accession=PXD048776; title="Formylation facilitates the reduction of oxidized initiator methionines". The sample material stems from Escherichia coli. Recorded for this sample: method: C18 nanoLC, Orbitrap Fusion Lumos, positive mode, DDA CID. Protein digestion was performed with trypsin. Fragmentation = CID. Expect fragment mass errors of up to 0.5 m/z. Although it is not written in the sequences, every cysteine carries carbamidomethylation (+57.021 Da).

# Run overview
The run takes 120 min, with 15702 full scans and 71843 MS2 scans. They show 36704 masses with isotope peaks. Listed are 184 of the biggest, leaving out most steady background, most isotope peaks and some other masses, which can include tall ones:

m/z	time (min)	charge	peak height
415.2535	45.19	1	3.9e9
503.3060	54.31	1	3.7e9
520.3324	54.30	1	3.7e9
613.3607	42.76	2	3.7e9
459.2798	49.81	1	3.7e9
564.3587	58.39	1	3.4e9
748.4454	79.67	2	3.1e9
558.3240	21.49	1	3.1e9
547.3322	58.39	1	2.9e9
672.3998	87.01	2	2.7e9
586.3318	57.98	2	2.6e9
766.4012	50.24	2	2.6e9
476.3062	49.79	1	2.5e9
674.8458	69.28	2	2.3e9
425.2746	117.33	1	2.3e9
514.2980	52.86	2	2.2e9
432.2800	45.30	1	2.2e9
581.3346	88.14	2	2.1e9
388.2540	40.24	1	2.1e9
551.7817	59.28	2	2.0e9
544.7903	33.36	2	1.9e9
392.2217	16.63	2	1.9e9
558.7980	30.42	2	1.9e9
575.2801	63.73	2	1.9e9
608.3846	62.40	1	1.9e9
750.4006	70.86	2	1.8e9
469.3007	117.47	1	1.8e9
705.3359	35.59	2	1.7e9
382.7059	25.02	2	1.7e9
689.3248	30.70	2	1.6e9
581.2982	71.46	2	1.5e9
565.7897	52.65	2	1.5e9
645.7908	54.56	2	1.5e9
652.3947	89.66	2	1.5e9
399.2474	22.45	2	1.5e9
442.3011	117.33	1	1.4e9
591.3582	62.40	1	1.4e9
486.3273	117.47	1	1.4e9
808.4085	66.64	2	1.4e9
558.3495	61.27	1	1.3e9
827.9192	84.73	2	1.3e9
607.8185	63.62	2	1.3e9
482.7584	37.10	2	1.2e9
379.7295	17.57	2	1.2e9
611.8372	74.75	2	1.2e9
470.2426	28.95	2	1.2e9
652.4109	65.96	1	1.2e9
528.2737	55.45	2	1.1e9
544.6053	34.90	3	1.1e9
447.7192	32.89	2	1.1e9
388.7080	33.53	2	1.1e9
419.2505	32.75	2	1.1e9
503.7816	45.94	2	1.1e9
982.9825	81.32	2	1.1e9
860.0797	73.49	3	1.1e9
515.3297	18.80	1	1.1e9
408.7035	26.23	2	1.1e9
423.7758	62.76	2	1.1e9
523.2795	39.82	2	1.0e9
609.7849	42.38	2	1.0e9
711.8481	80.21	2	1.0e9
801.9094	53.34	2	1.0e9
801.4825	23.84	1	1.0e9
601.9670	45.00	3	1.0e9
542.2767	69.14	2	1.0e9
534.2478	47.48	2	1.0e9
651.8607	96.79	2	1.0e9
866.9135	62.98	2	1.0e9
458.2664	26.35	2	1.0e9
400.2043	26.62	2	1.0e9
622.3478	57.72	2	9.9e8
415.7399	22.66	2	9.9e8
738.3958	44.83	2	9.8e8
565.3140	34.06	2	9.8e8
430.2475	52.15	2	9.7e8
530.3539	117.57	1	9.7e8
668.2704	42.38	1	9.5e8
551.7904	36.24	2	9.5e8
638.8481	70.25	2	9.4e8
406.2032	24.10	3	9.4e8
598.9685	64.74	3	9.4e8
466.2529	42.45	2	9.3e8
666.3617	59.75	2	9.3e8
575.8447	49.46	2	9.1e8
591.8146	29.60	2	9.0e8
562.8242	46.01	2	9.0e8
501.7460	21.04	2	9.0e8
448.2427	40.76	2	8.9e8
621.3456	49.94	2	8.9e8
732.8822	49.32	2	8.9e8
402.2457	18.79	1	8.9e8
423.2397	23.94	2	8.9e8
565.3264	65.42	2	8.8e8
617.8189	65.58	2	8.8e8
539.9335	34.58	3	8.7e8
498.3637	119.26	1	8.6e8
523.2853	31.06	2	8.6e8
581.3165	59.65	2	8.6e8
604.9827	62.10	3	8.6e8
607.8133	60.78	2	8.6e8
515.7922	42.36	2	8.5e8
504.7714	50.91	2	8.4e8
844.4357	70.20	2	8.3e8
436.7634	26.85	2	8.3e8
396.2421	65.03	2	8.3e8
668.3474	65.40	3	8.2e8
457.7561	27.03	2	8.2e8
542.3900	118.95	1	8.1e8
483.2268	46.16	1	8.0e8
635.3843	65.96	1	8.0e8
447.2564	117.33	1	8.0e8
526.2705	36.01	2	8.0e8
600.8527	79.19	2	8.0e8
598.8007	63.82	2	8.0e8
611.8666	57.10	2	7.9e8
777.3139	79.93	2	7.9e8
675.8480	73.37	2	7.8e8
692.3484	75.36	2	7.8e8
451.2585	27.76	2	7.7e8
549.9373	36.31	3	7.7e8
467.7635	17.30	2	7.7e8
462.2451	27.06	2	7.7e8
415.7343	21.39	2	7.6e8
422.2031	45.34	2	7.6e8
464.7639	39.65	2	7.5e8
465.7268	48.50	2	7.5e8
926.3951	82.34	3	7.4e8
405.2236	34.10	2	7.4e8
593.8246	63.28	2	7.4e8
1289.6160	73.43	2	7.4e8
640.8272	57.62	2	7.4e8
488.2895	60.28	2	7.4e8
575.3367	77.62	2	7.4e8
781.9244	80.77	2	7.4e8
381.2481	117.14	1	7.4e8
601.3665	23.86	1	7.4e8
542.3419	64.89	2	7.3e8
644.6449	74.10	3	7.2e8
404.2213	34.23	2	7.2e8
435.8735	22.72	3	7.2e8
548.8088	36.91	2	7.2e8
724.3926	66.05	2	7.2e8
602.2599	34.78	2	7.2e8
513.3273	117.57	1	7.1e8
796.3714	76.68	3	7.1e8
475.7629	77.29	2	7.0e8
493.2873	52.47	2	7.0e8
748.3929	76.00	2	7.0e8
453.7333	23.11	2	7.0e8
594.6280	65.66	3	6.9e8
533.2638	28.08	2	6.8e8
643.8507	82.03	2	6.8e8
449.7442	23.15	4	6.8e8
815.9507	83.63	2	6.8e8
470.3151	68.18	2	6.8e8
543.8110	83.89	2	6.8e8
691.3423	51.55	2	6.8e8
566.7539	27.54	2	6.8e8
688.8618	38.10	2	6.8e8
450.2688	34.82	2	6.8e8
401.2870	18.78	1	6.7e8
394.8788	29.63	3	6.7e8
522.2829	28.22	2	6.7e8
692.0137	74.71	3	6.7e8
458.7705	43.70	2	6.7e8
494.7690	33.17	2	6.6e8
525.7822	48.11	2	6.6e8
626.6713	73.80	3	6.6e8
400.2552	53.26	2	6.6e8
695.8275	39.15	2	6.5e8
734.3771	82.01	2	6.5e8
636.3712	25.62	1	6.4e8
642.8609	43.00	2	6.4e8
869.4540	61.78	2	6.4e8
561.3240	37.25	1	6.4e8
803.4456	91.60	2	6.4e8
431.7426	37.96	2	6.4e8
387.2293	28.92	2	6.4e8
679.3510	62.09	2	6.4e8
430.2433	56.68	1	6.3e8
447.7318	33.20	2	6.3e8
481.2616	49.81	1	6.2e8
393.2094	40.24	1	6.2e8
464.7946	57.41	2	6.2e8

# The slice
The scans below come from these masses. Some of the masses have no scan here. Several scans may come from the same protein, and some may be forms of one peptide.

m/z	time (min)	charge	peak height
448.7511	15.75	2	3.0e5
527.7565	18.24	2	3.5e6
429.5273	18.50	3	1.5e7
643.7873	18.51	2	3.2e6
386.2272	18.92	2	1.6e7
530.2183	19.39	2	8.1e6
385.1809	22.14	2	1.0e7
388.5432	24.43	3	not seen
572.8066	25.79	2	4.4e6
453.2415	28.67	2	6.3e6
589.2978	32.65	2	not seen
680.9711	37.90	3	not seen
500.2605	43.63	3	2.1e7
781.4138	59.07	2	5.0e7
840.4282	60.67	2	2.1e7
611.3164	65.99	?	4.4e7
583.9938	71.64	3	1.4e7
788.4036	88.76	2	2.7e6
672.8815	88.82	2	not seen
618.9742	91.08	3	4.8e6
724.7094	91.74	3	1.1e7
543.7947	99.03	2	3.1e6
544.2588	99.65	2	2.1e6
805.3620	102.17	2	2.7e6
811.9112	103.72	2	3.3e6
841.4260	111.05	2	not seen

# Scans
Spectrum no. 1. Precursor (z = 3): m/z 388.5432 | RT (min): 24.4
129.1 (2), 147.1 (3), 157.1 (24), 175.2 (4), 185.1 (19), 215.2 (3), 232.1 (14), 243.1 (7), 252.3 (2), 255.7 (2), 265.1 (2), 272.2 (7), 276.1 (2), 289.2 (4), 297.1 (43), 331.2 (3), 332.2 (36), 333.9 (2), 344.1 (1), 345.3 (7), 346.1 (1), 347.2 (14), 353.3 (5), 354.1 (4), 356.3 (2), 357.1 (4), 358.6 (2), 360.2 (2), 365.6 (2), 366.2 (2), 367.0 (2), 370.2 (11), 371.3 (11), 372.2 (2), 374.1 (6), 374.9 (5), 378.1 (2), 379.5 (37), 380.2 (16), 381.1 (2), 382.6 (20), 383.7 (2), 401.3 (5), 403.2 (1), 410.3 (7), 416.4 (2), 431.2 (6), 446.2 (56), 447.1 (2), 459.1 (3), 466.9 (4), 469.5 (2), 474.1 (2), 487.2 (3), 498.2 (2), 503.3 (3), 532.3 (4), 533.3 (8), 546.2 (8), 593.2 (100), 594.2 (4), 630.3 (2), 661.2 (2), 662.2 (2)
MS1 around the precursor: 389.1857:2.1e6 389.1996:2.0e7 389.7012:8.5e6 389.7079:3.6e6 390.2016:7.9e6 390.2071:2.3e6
Likeliest peptide: KTNPGYSAIGR (prob. 90%)
From: Mannonate dehydratase (uxuA, P24215)
Matched peaks: 157.1 y1-H2O, 382.6 p-H2O(3+), 232.1 y2, 410.3 b8(2+), 345.3 y3, 374.9 b7(2+), 466.9 b9(2+), 175.2 y1, 331.2 b6(2+), 503.3 y5, 333.9 y6(2+)

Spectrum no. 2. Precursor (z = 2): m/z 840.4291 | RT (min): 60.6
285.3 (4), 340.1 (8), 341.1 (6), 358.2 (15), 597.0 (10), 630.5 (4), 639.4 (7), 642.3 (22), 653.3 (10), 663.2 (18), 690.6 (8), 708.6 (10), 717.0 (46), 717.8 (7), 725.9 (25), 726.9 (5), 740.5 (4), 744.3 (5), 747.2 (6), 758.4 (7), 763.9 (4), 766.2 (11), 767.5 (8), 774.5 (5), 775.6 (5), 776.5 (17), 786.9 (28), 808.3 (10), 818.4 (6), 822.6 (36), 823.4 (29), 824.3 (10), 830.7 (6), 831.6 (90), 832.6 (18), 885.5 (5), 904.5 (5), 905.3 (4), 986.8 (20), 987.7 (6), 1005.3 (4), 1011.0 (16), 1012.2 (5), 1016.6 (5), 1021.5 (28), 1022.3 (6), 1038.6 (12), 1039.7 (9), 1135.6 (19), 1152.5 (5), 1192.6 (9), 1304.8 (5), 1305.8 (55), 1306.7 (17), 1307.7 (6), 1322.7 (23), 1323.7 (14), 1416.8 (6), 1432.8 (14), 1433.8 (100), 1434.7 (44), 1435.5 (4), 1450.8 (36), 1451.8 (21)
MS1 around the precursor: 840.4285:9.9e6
Likeliest peptide: QPFSNTHLINGIQPN (prob. 99%)
From: NADH-quinone oxidoreductase subunit F (nuoF, P31979)
Matched peaks: 1433.8 b13-NH3, 831.6 p-H2O(2+), 1305.8 b12-NH3, 717.0 b13-H2O(2+), 1434.7 b13-NH3 13C, 1450.8 b13, 1021.5 b9-NH3, 725.9 b13(2+), 1322.7 b12, 642.3 y6, 1451.8 b13 13C, 1135.6 b10-NH3, 1306.7 b12-NH3 13C, 776.5 y14(2+), 358.2 y3, 1432.8 b13-H2O, 1323.7 b12 13C, 1038.6 b9, 1192.6 b11-NH3, 1039.7 b9 13C, 340.1 y3-H2O, 767.5 y14-H2O(2+), 1022.3 b9-NH3 13C, 1304.8 b12-H2O, 1152.5 b10, 774.5 b14(2+)

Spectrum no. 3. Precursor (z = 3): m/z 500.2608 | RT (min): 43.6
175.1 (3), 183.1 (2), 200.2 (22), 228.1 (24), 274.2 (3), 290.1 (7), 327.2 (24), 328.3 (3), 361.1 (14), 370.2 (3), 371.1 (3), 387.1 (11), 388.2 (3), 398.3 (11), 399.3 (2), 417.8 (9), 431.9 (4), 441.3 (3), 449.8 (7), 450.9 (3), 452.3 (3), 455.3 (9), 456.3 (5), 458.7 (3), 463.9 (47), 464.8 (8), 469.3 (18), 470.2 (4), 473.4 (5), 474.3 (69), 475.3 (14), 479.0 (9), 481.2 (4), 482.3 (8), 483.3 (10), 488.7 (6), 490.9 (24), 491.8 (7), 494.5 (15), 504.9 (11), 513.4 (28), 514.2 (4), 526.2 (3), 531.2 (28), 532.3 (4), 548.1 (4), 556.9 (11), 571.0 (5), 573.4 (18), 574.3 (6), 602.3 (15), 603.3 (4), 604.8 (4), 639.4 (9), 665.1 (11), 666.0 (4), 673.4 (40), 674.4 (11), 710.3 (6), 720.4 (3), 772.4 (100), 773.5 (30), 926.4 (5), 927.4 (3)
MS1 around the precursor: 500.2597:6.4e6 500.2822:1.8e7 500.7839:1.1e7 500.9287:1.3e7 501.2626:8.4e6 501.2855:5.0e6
Likeliest peptide: AVDHEINM[+15.9949]VSLVR (prob. 99%)
From: NADH-quinone oxidoreductase subunit F (nuoF, P31979)
Matched peaks: 474.3 y4, 463.9 b8(2+), 513.4 b9(2+), 573.4 y5, 494.5 p-H2O(3+), 361.1 y6(2+), 475.3 y4 13C, 665.1 b6 or y11(2+), 556.9 b10(2+), 387.1 y3, 417.8 y7(2+), 574.3 y5 13C, 926.4 b8, 175.1 y1, 274.2 y2, 388.2 y3 13C, 720.4 y6, 370.2 y3-NH3, 927.4 b8 13C

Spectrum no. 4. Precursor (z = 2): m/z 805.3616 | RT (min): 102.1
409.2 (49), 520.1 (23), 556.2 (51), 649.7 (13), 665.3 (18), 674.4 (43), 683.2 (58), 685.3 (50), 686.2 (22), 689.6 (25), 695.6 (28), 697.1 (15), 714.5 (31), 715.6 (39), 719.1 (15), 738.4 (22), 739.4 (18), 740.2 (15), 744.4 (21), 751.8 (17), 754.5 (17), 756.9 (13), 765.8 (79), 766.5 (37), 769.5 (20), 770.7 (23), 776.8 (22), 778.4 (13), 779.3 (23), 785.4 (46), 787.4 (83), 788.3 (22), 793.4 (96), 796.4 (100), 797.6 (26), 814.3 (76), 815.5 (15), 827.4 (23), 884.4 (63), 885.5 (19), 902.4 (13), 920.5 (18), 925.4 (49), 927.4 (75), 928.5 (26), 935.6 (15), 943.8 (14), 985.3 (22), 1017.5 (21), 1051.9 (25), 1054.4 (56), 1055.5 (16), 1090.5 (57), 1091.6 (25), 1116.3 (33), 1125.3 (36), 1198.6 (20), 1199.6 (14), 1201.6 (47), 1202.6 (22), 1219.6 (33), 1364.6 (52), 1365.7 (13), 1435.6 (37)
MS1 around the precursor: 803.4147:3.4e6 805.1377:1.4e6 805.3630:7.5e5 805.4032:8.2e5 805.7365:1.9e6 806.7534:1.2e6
Likeliest peptide: DFQEYLEEFYAR (prob. 99%)
From: Chromosome partition protein MukE (mukE, Q8XDG1)
Matched peaks: 814.3 y6, 927.4 y7, 683.2 b5, 1090.5 y8, 1054.4 b8, 1364.6 b10, 556.2 y4, 685.3 y5, 925.4 b7, 409.2 y3, 1201.6 b9, 674.4 y10(2+), 1435.6 b11, 1219.6 y9, 928.5 y7 13C, 1091.6 y8 13C, 779.3 b6-NH3, 520.1 b4, 686.2 y5 13C, 1202.6 b9 13C, 665.3 b5-H2O or y10-H2O(2+), 1055.5 b8 13C, 1365.7 b10 13C, 778.4 b6-H2O

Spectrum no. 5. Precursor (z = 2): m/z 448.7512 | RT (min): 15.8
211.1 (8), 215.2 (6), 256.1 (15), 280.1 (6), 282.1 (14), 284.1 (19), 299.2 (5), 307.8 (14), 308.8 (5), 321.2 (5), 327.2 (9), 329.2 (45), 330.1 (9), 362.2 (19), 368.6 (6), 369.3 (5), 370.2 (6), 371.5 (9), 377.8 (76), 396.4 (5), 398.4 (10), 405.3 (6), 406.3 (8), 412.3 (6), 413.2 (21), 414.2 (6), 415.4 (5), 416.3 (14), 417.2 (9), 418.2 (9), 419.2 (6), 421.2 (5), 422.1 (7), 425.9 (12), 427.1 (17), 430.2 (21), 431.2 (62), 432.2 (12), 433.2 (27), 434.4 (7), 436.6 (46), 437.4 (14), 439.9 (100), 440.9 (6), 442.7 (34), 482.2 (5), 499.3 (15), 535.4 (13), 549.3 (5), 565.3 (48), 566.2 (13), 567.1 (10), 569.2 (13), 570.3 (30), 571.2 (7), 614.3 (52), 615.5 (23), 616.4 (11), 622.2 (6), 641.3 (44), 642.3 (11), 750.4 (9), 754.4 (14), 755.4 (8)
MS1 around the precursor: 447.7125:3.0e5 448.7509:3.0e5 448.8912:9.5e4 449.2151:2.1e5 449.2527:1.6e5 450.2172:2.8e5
Likeliest peptide: AALAAHSQK (prob. 99%)
From: L-fucose isomerase (fucI, Q8X6R5)
Matched peaks: 439.9 p-H2O(2+), 377.8 y7(2+), 641.3 y6, 570.3 y5, 413.2 y8(2+), 362.2 y3, 256.1 b3, 499.3 y4, 754.4 y7, 535.4 b6, 642.3 y6 13C, 327.2 b4, 750.4 b8, 755.4 y7 13C, 571.2 y5 13C, 622.2 b7, 482.2 y4-NH3, 299.2 a4, 321.2 y6(2+)

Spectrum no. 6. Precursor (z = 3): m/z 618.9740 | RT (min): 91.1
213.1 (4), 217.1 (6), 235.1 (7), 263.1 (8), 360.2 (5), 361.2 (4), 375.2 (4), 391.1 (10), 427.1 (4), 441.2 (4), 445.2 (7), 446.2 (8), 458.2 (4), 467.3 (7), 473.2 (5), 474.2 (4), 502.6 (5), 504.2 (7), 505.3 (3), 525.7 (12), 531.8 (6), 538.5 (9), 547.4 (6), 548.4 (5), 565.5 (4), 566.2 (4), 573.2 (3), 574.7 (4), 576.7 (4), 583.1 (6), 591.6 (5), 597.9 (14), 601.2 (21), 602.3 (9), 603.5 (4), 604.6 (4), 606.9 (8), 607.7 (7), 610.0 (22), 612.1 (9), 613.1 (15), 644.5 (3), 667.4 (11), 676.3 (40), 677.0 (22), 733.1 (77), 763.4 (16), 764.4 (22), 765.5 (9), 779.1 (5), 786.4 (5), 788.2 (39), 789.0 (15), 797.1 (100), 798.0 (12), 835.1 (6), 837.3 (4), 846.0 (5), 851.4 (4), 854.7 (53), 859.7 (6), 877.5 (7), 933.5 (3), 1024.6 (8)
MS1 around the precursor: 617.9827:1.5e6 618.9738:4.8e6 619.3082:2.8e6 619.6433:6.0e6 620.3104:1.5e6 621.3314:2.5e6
Likeliest peptide: FDQIEFAAFEM[+15.9949]HILK (prob. 99%)
From: Mannonate dehydratase (uxuA, P24215)
Matched peaks: 797.1 y13(2+), 733.1 y12(2+), 854.7 y14(2+), 676.3 y11(2+), 763.4 b6-NH3, 613.1 p-H2O(3+), 667.4 y11-H2O(2+), 391.1 b3, 612.1 y10(2+), 538.5 y9(2+), 263.1 b2, 467.3 y7(2+), 504.2 b4, 235.1 a2, 786.4 y6, 851.4 b7, 933.5 y7

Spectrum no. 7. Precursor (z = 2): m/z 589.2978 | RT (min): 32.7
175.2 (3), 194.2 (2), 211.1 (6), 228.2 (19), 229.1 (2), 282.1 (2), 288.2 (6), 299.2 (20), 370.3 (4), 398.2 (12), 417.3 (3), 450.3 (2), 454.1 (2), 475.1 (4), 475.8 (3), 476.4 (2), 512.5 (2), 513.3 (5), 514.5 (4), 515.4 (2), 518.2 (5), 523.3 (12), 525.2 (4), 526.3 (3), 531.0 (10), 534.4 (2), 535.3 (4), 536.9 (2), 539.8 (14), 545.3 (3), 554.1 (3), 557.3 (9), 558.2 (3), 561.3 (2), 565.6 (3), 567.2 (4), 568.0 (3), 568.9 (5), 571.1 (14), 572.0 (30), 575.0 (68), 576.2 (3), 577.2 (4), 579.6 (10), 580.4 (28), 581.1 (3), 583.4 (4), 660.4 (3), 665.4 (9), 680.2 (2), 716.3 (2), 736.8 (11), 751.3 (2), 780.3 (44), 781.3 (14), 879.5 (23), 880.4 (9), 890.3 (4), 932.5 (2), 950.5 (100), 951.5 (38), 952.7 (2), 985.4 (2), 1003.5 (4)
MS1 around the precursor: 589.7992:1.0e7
Likeliest peptide: VQAVDM[+15.9949]TELR (prob. 99%)
From: L-fucose isomerase (fucI, Q8X6R5)
Matched peaks: 950.5 y8, 780.3 y6, 951.5 y8 13C, 580.4 p-H2O(2+), 879.5 y7, 299.2 b3, 228.2 b2, 781.3 y6 13C, 539.8 y9(2+), 398.2 b4, 665.4 y5, 880.4 y7 13C, 211.1 b2-NH3, 288.2 y2, 518.2 y4, 513.3 b5, 890.3 b8, 370.3 a4, 1003.5 b9, 475.8 y8(2+), 417.3 y3, 175.2 y1, 660.4 b6, 282.1 b3-NH3, 985.4 b9-H2O

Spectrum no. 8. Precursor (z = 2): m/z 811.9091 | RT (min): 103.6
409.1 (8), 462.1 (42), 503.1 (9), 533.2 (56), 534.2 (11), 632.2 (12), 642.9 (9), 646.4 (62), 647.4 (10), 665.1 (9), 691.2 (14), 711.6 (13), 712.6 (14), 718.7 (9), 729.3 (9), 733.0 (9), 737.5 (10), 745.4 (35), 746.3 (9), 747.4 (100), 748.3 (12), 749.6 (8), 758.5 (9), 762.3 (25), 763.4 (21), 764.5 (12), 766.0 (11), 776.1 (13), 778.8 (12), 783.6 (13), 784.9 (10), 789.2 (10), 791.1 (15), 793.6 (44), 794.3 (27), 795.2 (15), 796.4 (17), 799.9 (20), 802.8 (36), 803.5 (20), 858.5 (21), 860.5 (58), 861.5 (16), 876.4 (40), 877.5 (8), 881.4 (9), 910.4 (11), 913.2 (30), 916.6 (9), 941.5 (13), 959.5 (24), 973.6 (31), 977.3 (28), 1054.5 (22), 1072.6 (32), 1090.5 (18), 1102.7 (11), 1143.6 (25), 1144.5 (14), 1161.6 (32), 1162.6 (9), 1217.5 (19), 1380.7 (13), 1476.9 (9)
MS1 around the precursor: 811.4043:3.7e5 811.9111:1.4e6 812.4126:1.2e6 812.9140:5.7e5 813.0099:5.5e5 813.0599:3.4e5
Likeliest peptide: ELYDELLTLADEAK (prob. 99%)
From: Chromosome partition protein MukE (mukE, Q8XDG1)
Matched peaks: 747.4 y7, 646.4 y6, 860.5 y8, 533.2 y5, 462.1 y4, 876.4 b7, 802.8 p-H2O(2+), 745.4 b6-H2O, 1072.6 b9-H2O, 1161.6 b10, 973.6 y9, 1143.6 b10-H2O, 959.5 b8-H2O, 763.4 b6, 858.5 b7-H2O, 1217.5 y11, 1090.5 b9, 861.5 y8 13C, 1144.5 b10-H2O 13C, 1380.7 y12, 764.5 b6 13C, 748.3 y7 13C, 632.2 b5-H2O, 1102.7 y10, 534.2 y5 13C, 647.4 y6 13C, 729.3 y7-H2O, 746.3 b6-H2O 13C, 1162.6 b10 13C, 877.5 b7 13C

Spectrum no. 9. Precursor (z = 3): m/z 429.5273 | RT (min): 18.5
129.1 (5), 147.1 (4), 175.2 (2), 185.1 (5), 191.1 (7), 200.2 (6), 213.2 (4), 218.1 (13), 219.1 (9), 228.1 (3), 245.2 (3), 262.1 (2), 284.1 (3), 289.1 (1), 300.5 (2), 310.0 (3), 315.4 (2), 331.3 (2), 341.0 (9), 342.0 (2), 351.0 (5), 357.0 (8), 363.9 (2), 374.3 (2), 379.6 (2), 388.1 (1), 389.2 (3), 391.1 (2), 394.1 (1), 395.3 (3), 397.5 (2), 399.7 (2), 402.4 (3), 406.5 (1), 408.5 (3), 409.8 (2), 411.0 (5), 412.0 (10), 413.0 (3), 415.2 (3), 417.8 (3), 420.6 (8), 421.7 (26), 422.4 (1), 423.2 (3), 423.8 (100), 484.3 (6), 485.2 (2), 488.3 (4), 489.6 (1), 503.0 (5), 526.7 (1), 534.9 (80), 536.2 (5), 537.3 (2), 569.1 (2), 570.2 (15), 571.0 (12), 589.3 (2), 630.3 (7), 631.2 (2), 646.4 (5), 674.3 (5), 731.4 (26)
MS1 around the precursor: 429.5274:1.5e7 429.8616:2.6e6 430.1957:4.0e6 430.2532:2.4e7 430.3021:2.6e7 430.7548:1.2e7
Likeliest peptide: FATM[+15.9949]SDEDKAR (prob. 99%)
From: Mannonate dehydratase (uxuA, P24215)
Matched peaks: 423.8 p-H2O(3+), 534.9 y9(2+), 570.2 y10(2+), 357.0 y9(3+), 191.1 a2, 484.3 y8(2+), 374.3 y3

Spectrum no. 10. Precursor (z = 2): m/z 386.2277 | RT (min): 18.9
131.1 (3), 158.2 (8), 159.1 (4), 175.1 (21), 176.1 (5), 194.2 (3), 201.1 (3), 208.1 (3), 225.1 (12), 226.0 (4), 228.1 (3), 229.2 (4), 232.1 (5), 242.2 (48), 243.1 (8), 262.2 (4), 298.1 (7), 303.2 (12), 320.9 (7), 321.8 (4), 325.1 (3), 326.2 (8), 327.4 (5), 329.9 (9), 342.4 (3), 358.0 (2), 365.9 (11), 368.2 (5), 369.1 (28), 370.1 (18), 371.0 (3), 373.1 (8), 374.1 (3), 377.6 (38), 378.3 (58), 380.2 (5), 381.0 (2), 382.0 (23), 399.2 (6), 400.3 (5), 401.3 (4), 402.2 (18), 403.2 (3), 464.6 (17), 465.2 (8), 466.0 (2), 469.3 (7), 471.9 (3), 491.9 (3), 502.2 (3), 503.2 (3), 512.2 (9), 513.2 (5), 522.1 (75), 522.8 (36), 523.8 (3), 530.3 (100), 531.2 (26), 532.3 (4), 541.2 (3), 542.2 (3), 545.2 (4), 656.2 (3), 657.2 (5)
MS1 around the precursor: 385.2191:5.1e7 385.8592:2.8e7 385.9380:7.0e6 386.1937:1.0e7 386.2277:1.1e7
Likeliest peptide: LQQVAGR (prob. 99%)
From: Chromosome partition protein MukB (mukB, P22523)
Matched peaks: 530.3 y5, 242.2 b2, 377.6 p-H2O(2+), 531.2 y5 13C, 175.1 y1, 402.2 y4, 225.1 b2-NH3, 303.2 y3, 329.9 y6(2+), 158.2 y1-NH3, 469.3 b4, 232.1 y2, 403.2 y4 13C

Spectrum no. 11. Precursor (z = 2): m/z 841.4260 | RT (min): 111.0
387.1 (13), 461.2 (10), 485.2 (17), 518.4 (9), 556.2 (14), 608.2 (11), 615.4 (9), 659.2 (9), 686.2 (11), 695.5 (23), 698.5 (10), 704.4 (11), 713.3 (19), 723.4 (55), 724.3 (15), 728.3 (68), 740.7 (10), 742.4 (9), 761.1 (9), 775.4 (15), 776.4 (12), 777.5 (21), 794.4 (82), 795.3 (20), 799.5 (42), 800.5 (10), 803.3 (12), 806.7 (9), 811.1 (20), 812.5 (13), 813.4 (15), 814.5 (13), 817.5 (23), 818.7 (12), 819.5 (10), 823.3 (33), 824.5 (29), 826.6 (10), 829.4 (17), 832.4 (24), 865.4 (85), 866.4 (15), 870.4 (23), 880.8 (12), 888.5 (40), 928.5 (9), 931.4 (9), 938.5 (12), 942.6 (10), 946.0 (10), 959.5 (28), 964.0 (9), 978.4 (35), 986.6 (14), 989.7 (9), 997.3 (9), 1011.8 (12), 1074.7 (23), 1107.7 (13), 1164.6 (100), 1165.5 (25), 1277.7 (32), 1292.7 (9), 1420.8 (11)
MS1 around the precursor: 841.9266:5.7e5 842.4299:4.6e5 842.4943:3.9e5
Likeliest peptide: FASVLGEIAADFAQDK (prob. 99%)
From: N-methyl-L-tryptophan oxidase (solA, P40874)
Matched peaks: 1164.6 y11, 865.4 y8, 794.4 y7, 723.4 y6, 799.5 b8-H2O, 888.5 b9, 978.4 y9, 1277.7 y12, 959.5 b10, 1165.5 y11 13C, 832.4 p-H2O(2+), 1074.7 b11, 817.5 b8, 870.4 b9-H2O, 795.3 y7 13C, 724.3 y6 13C, 866.4 y8 13C, 387.1 b4-H2O, 1107.7 y10, 1420.8 b14, 704.4 b7, 608.2 y5, 800.5 b8-H2O 13C, 461.2 y4, 1292.7 b13, 518.4 b5

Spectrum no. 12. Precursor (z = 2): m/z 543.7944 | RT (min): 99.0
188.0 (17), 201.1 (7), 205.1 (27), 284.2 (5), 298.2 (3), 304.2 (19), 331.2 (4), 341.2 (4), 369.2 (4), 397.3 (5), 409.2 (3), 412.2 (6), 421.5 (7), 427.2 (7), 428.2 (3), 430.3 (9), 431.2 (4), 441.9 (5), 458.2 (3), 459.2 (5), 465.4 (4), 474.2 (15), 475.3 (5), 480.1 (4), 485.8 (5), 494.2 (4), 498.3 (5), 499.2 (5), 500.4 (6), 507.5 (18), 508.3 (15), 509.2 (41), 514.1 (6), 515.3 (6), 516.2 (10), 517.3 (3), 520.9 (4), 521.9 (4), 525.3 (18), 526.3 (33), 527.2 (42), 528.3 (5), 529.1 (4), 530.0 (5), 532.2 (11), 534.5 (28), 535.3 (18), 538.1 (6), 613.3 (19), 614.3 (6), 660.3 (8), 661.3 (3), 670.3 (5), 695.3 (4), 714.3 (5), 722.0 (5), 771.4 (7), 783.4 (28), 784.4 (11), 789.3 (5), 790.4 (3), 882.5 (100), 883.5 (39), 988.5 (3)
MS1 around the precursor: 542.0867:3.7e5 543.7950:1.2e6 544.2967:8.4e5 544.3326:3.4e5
Likeliest peptide: AIIEDAGLVW (prob. 99%)
From: Mannonate dehydratase (uxuA, P24215)
Matched peaks: 882.5 b9, 883.5 b9 13C, 783.4 b8, 205.1 y1, 304.2 y2, 613.3 b6, 525.3 b5-NH3, 188.0 y1-NH3, 474.2 y4, 784.4 b8 13C, 660.3 y6, 771.4 y7-H2O, 427.2 b4, 614.3 b6 13C, 475.3 y4 13C, 789.3 y7, 670.3 b7, 661.3 y6 13C, 298.2 b3, 409.2 b4-H2O, 790.4 y7 13C

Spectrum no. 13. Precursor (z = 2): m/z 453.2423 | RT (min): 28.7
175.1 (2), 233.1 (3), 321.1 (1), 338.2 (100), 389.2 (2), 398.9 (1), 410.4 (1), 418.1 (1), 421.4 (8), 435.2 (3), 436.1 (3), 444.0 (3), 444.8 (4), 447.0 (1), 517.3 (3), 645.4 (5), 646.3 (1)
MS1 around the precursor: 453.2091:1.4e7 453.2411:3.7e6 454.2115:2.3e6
Likeliest peptide: M[+15.9949]LQLQEK (prob. 90%)
From: Cytidylate kinase (cmk, P0A6I2)
Matched peaks: 645.4 y5, 233.1 a2, 517.3 y4, 389.2 b3, 646.3 y5 13C

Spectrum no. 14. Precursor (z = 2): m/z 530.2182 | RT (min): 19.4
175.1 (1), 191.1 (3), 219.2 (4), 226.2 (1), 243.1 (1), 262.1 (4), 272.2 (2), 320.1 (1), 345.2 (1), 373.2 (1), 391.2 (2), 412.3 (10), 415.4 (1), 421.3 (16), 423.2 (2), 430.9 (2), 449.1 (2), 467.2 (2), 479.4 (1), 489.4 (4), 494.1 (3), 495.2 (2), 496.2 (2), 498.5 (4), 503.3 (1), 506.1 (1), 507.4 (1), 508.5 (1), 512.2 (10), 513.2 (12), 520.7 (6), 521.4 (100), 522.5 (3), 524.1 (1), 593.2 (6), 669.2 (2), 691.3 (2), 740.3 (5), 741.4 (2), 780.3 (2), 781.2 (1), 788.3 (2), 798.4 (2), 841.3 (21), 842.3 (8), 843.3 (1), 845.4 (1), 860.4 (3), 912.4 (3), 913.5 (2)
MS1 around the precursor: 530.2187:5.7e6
Likeliest peptide: FATM[+15.9949]SDEDK (prob. 99%)
From: Mannonate dehydratase (uxuA, P24215)
Matched peaks: 521.4 p-H2O(2+), 841.3 y7, 421.3 y7(2+), 412.3 y7-H2O(2+), 842.3 y7 13C, 593.2 y5, 740.3 y6, 219.2 b2, 262.1 y2, 912.4 y8, 191.1 a2, 798.4 b7, 467.2 b4, 741.4 y6 13C

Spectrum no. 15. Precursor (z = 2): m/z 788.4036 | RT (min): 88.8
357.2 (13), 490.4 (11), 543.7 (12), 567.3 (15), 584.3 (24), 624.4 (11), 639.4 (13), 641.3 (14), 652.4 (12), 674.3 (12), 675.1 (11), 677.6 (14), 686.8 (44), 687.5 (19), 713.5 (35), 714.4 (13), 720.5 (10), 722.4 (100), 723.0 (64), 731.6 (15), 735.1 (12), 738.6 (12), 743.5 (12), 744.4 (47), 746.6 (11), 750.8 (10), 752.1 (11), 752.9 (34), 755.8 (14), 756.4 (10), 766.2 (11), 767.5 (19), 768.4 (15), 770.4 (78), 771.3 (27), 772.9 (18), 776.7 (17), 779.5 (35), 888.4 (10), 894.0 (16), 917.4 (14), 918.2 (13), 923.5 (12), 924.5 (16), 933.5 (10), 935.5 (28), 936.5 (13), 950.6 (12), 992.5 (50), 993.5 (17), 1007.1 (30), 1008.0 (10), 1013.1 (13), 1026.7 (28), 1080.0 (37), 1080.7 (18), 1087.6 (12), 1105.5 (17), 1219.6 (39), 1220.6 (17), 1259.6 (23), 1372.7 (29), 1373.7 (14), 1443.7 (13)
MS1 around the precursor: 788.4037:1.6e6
Likeliest peptide: SGVINLGPADSTFLAN (prob. 99%)
From: N-methyl-L-tryptophan oxidase (solA, P40874)
Matched peaks: 992.5 y10, 1219.6 y12, 779.5 p-H2O(2+), 1372.7 b14, 935.5 y9, 584.3 b6, 1259.6 b13, 767.5 y7, 1220.6 y12 13C, 1105.5 y11, 924.5 b10, 567.3 b6-NH3, 641.3 b7, 1373.7 b14 13C, 917.4 y9-H2O, 936.5 y9 13C, 357.2 b4, 1443.7 b15, 652.4 y6, 738.6 b8, 1087.6 y11-H2O, 624.4 b7-NH3, 720.5 b8-H2O

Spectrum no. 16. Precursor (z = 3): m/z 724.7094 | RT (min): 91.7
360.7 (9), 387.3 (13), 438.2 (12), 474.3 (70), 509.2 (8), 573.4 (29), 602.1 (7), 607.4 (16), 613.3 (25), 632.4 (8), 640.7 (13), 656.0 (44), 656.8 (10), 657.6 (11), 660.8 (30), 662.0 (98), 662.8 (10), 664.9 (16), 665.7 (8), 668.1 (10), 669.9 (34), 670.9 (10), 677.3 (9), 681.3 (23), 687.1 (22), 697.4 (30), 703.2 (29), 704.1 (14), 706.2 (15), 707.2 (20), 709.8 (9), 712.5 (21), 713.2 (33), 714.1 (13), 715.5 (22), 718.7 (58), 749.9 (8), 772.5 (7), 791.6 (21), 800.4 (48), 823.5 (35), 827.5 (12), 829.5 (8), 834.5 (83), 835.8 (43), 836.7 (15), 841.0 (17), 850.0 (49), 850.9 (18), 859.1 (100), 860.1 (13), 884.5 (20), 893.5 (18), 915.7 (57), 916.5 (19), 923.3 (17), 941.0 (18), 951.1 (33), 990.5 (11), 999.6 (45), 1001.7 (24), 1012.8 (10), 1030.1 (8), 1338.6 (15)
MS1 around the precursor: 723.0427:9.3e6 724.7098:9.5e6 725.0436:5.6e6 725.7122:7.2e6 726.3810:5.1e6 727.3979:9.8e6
Relative to scan 3, this peptide measures about 673.35 Da heavier. The peaks in common include that scan's y3, y4, y5 and y6(2+). Moved by the same mass, divided by the ion's charge: scan 3's b8(2+) to 800.4 (b15(2+) here), b9(2+) to 850.0 (b16(2+) here), b10(2+) to 893.5 (b17(2+) here).
Likeliest peptide: LGTALAM[+15.9949]AVDHEINM[+15.9949]VSLVR (prob. 99%)
From: NADH-quinone oxidoreductase subunit F (nuoF, P31979)
Matched peaks: 859.1 y15(2+), 834.5 y7, 474.3 y4, 718.7 p-H2O(3+), 915.7 y16(2+), 850.0 b16(2+), 800.4 b15(2+), 999.6 b19(2+), 823.5 y14(2+), 669.9 b13(2+), 951.1 y17(2+), 660.8 b13-H2O(2+), 573.4 y5, 613.3 b12(2+), 1001.7 y18(2+), 791.6 b15-H2O(2+), 884.5 b17-H2O(2+), 941.0 b18-H2O(2+), 893.5 b17(2+), 841.0 b16-H2O(2+), 607.4 y10(2+), 664.9 y11(2+), 1338.6 b13, 387.3 y3, 438.2 b5-H2O, 990.5 b19-H2O(2+), 360.7 y6(2+), 1030.1 y19(2+), 509.2 b6-H2O, 749.9 y13(2+)

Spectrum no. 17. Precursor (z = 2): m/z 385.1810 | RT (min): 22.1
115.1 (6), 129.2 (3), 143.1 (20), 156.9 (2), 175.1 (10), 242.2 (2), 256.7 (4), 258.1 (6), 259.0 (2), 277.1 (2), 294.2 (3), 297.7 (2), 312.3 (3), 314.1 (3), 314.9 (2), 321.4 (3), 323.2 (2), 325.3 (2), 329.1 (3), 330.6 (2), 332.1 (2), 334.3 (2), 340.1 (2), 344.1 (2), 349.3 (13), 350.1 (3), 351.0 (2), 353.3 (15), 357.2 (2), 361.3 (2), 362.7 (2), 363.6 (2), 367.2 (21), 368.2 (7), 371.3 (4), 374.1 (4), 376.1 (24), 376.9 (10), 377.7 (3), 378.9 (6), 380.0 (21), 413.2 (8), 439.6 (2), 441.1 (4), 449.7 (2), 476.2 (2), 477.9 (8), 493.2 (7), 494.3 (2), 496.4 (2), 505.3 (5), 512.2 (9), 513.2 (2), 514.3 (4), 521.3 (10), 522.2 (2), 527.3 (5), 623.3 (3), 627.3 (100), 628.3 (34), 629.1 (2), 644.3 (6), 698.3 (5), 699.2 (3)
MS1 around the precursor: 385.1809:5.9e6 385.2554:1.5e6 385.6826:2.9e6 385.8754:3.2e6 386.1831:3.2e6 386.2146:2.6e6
Likeliest peptide: AADAM[+15.9949]FK (prob. 99%)
From: Cell division coordinator CpoB (cpoB, P45955)
Matched peaks: 627.3 y5, 628.3 y5 13C, 376.1 p-H2O(2+), 143.1 b2, 512.2 y4, 115.1 a2, 258.1 b3, 698.3 y6, 294.2 y2, 699.2 y6 13C, 129.2 y1-H2O, 329.1 b4, 623.3 b6, 277.1 y2-NH3, 513.2 y4 13C, 476.2 b5

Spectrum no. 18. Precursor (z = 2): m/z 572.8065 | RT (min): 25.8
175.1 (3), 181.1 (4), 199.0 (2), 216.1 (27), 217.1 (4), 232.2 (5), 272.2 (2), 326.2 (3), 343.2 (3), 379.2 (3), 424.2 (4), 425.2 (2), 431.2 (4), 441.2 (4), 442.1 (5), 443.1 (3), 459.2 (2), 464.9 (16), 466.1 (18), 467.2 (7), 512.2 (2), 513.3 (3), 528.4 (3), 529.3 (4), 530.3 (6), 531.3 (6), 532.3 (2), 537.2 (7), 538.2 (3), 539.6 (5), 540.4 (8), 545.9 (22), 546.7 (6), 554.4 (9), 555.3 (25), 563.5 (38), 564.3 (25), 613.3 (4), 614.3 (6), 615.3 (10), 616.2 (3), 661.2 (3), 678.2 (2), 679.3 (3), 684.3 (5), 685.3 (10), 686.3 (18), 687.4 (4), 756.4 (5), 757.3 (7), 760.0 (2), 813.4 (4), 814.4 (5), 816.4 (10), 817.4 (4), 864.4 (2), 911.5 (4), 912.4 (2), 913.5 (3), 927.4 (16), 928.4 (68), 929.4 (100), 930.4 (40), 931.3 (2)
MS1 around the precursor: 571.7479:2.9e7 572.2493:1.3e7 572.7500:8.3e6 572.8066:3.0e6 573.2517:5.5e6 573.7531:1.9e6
Likeliest peptide: NTINTAVQQR (prob. 98%)
From: Inner membrane protein YhjD (yhjD, P37642)
Matched peaks: 929.4 y8, 930.4 y8 13C, 563.5 p-H2O(2+), 216.1 b2, 686.3 a7, 615.3 b6, 685.3 y6-NH3, 816.4 y7, 530.3 y4, 814.4 a8, 684.3 y6-H2O, 431.2 y3, 817.4 y7 13C, 911.5 y8-H2O, 513.3 y4-NH3, 616.2 b6 13C, 175.1 y1, 199.0 b2-NH3

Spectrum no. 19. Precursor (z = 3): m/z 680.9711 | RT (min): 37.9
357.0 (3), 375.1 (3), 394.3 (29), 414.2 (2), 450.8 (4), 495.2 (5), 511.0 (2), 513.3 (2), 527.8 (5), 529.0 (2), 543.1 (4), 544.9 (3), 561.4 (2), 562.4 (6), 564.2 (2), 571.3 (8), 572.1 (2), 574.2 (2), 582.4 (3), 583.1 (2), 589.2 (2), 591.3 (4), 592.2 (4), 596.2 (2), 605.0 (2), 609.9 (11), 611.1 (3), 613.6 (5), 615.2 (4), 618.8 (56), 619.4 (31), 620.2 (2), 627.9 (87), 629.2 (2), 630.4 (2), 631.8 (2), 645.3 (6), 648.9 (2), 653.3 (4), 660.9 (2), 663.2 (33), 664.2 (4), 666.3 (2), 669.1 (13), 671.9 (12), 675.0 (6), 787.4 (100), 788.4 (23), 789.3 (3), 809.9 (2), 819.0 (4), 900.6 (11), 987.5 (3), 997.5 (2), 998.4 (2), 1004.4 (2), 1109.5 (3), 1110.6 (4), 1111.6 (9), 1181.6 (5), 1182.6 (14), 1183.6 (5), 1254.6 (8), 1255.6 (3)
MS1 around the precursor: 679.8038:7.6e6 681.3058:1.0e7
Likeliest peptide: GHDVQDADDTSIPADVEEK (prob. 90%)
From: L-fucose isomerase (fucI, Q8X6R5)
Matched peaks: 787.4 y7, 627.9 b12(2+), 618.8 b12-H2O(2+), 619.4 y5, 394.3 y7(2+), 788.4 y7 13C, 900.6 y8, 571.3 b11(2+), 1254.6 b12, 527.8 b10(2+), 819.0 b16(2+), 544.9 y10(2+), 987.5 y9, 1255.6 b12 13C, 620.2 y5 13C

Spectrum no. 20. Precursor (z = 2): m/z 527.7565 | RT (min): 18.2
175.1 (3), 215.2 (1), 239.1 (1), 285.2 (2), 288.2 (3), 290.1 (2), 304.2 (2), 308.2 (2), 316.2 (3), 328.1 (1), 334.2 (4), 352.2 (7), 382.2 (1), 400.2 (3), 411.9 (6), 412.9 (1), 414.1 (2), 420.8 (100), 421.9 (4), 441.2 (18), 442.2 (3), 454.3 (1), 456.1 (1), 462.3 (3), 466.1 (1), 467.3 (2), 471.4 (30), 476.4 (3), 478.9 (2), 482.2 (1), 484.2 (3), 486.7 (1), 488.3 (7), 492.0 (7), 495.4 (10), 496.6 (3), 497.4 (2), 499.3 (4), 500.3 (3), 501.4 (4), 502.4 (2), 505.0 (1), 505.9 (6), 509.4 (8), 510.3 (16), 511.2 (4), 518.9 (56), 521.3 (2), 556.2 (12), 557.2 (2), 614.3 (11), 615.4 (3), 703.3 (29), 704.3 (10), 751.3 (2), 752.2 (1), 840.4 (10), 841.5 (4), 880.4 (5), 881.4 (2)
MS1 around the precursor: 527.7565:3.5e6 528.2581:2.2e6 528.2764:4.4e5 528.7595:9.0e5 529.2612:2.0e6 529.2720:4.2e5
Likeliest peptide: ITHFDHER (prob. 99%)
From: Catalase HPII (katE, P21179)
Matched peaks: 420.8 y6(2+), 518.9 p-H2O(2+), 471.4 y7(2+), 703.3 y5, 441.2 y3, 556.2 y4, 614.3 b5, 840.4 y6, 704.3 y5 13C, 352.2 b3, 880.4 b7, 499.3 b4, 841.5 y6 13C, 334.2 b3-H2O, 442.2 y3 13C, 175.1 y1, 615.4 b5 13C, 557.2 y4 13C, 304.2 y2, 881.4 b7 13C

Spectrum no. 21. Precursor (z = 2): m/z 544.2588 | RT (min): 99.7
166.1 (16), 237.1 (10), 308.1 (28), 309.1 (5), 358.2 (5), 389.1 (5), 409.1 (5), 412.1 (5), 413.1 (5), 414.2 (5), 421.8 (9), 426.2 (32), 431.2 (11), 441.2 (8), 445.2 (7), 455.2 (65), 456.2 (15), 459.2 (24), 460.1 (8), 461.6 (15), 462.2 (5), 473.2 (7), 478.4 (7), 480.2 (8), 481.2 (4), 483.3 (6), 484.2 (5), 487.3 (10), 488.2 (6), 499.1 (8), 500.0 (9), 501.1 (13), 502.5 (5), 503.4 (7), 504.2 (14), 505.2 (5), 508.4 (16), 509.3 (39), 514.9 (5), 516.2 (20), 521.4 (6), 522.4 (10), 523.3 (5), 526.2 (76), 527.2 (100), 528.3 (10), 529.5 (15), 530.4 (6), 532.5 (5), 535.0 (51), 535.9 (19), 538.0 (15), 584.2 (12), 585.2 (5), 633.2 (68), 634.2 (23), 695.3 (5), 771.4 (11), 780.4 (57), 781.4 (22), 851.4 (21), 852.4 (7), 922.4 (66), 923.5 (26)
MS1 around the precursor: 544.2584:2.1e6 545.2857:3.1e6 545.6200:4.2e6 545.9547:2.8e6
Compared with scan 6, this peptide measures about 767.40 Da lighter. Recurring here: that scan's b4 and b7. Moved by the same mass: scan 6's y7 to 166.1 (y1 here).
Likeliest peptide: FDQIEFAAF (prob. 99%)
From: Mannonate dehydratase (uxuA, P24215)
Matched peaks: 633.2 b5, 922.4 b8, 455.2 y4, 780.4 b6, 535.0 p-H2O(2+), 308.1 y3, 923.5 b8 13C, 634.2 b5 13C, 781.4 b6 13C, 851.4 b7, 166.1 y1, 456.2 y4 13C, 504.2 b4, 584.2 y5, 237.1 y2, 852.4 b7 13C, 505.2 b4 13C, 585.2 y5 13C

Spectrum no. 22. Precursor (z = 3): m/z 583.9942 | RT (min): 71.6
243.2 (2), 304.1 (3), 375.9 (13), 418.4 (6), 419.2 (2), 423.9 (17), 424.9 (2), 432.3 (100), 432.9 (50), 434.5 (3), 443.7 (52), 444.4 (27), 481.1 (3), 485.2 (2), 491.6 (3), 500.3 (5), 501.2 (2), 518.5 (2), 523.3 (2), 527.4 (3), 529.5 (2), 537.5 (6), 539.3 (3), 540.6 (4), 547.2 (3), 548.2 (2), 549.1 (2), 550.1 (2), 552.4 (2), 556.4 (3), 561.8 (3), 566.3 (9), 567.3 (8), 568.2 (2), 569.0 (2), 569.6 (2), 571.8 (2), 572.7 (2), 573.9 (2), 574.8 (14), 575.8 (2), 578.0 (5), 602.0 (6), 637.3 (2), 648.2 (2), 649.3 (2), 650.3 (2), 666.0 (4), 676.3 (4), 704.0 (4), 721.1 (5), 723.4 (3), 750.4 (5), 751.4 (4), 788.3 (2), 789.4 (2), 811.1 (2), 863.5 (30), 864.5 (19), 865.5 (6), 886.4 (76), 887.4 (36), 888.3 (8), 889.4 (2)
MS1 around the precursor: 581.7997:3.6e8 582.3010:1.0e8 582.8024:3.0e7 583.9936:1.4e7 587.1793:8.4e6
Likeliest peptide: GRPIVNLLPLEQDER via the M+1 peak (prob. 90%)
From: DNA gyrase subunit A (gyrA, P0AES4)
Matched peaks: 432.3 b8(2+), 886.4 y7, 443.7 y7(2+), 887.4 y7 13C, 863.5 b8, 864.5 b8 13C, 375.9 b7(2+), 537.5 b10(2+), 602.0 b11(2+), 750.4 b7, 500.3 y8(2+), 676.3 y5, 666.0 b12(2+), 547.2 y4, 304.1 y2, 723.4 b13(2+), 637.3 b6, 789.4 y6

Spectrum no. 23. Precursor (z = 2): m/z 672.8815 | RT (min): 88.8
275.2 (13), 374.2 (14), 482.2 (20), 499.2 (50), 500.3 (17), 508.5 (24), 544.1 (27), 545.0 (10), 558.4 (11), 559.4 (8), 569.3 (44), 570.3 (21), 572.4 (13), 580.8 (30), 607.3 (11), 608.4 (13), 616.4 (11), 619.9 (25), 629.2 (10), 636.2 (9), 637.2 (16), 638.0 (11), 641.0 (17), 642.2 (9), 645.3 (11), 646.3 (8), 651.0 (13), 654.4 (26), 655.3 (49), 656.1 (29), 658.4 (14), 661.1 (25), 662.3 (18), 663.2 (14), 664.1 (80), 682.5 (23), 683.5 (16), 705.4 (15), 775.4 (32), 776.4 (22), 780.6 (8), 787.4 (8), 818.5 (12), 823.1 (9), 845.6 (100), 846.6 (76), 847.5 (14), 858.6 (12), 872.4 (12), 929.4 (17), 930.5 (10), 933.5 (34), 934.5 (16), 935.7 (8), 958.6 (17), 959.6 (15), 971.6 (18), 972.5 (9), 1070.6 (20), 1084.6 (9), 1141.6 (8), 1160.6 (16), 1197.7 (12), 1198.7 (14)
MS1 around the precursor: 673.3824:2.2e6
Likeliest peptide: ALGGLDIM[+15.9949]ALVAGK (prob. 99%)
From: Uncharacterized oxidoreductase YghA (yghA, P0AG85)
Matched peaks: 664.1 p-H2O(2+), 499.2 a6, 933.5 y9, 580.8 y12(2+), 1070.6 b11, 971.6 b10, 934.5 y9 13C, 1160.6 y12, 705.4 y7, 374.2 y4, 1198.7 b13, 275.2 y3, 818.5 y8, 858.6 b9, 558.4 y6, 972.5 b10 13C, 787.4 b8, 1141.6 b12

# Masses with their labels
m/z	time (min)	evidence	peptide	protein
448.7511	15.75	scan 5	AALAAHSQK	fucI
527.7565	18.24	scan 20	ITHFDHER	katE
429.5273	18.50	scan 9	FATM[+15.9949]SDEDKAR	uxuA
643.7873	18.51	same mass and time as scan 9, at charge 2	FATM[+15.9949]SDEDKAR	uxuA
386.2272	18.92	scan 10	LQQVAGR	mukB
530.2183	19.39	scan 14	FATM[+15.9949]SDEDK	uxuA
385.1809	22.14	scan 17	AADAM[+15.9949]FK	cpoB
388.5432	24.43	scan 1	KTNPGYSAIGR	uxuA
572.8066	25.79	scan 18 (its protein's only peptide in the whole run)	NTINTAVQQR	yhjD (rests on one peptide)
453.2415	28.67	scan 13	M[+15.9949]LQLQEK	cmk
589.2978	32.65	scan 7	VQAVDM[+15.9949]TELR	fucI
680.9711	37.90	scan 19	GHDVQDADDTSIPADVEEK	fucI
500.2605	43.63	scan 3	AVDHEINM[+15.9949]VSLVR	nuoF
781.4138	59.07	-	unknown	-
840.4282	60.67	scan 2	QPFSNTHLINGIQPN	nuoF
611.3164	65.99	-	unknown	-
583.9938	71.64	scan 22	GRPIVNLLPLEQDER via the M+1 peak	gyrA
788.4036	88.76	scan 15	SGVINLGPADSTFLAN	solA
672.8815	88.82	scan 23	ALGGLDIM[+15.9949]ALVAGK	yghA
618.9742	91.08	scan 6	FDQIEFAAFEM[+15.9949]HILK	uxuA
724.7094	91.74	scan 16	LGTALAM[+15.9949]AVDHEINM[+15.9949]VSLVR	nuoF
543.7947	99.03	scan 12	AIIEDAGLVW	uxuA
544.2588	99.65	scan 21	FDQIEFAAF	uxuA
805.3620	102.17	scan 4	DFQEYLEEFYAR	mukE
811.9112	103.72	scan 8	ELYDELLTLADEAK	mukE
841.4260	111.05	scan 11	FASVLGEIAADFAQDK	solA

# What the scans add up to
- Scans 1, 6, 9, 12, 14 and 21: 6 peptides of Mannonate dehydratase (uxuA, P24215). These scans cover residues 50-59, 128-142, 162-172 and 363-373 of its 394 residues.
- Scans 2, 3 and 16: 3 peptides of NADH-quinone oxidoreductase subunit F (nuoF, P31979). These scans cover residues 321-340 and 425-439 of its 445 residues.
- Scans 4 and 8: 2 peptides of Chromosome partition protein MukE (mukE, Q8XDG1). These scans cover residues 40-51 and 110-123 of its 225 residues.
- Scans 5, 7 and 19: 3 peptides of L-fucose isomerase (fucI, Q8X6R5). These scans cover residues 123-131, 140-158 and 205-214 of its 591 residues.
- Scans 11 and 15: 2 peptides of N-methyl-L-tryptophan oxidase (solA, P40874). These scans cover residues 87-102 and 342-357 of its 372 residues.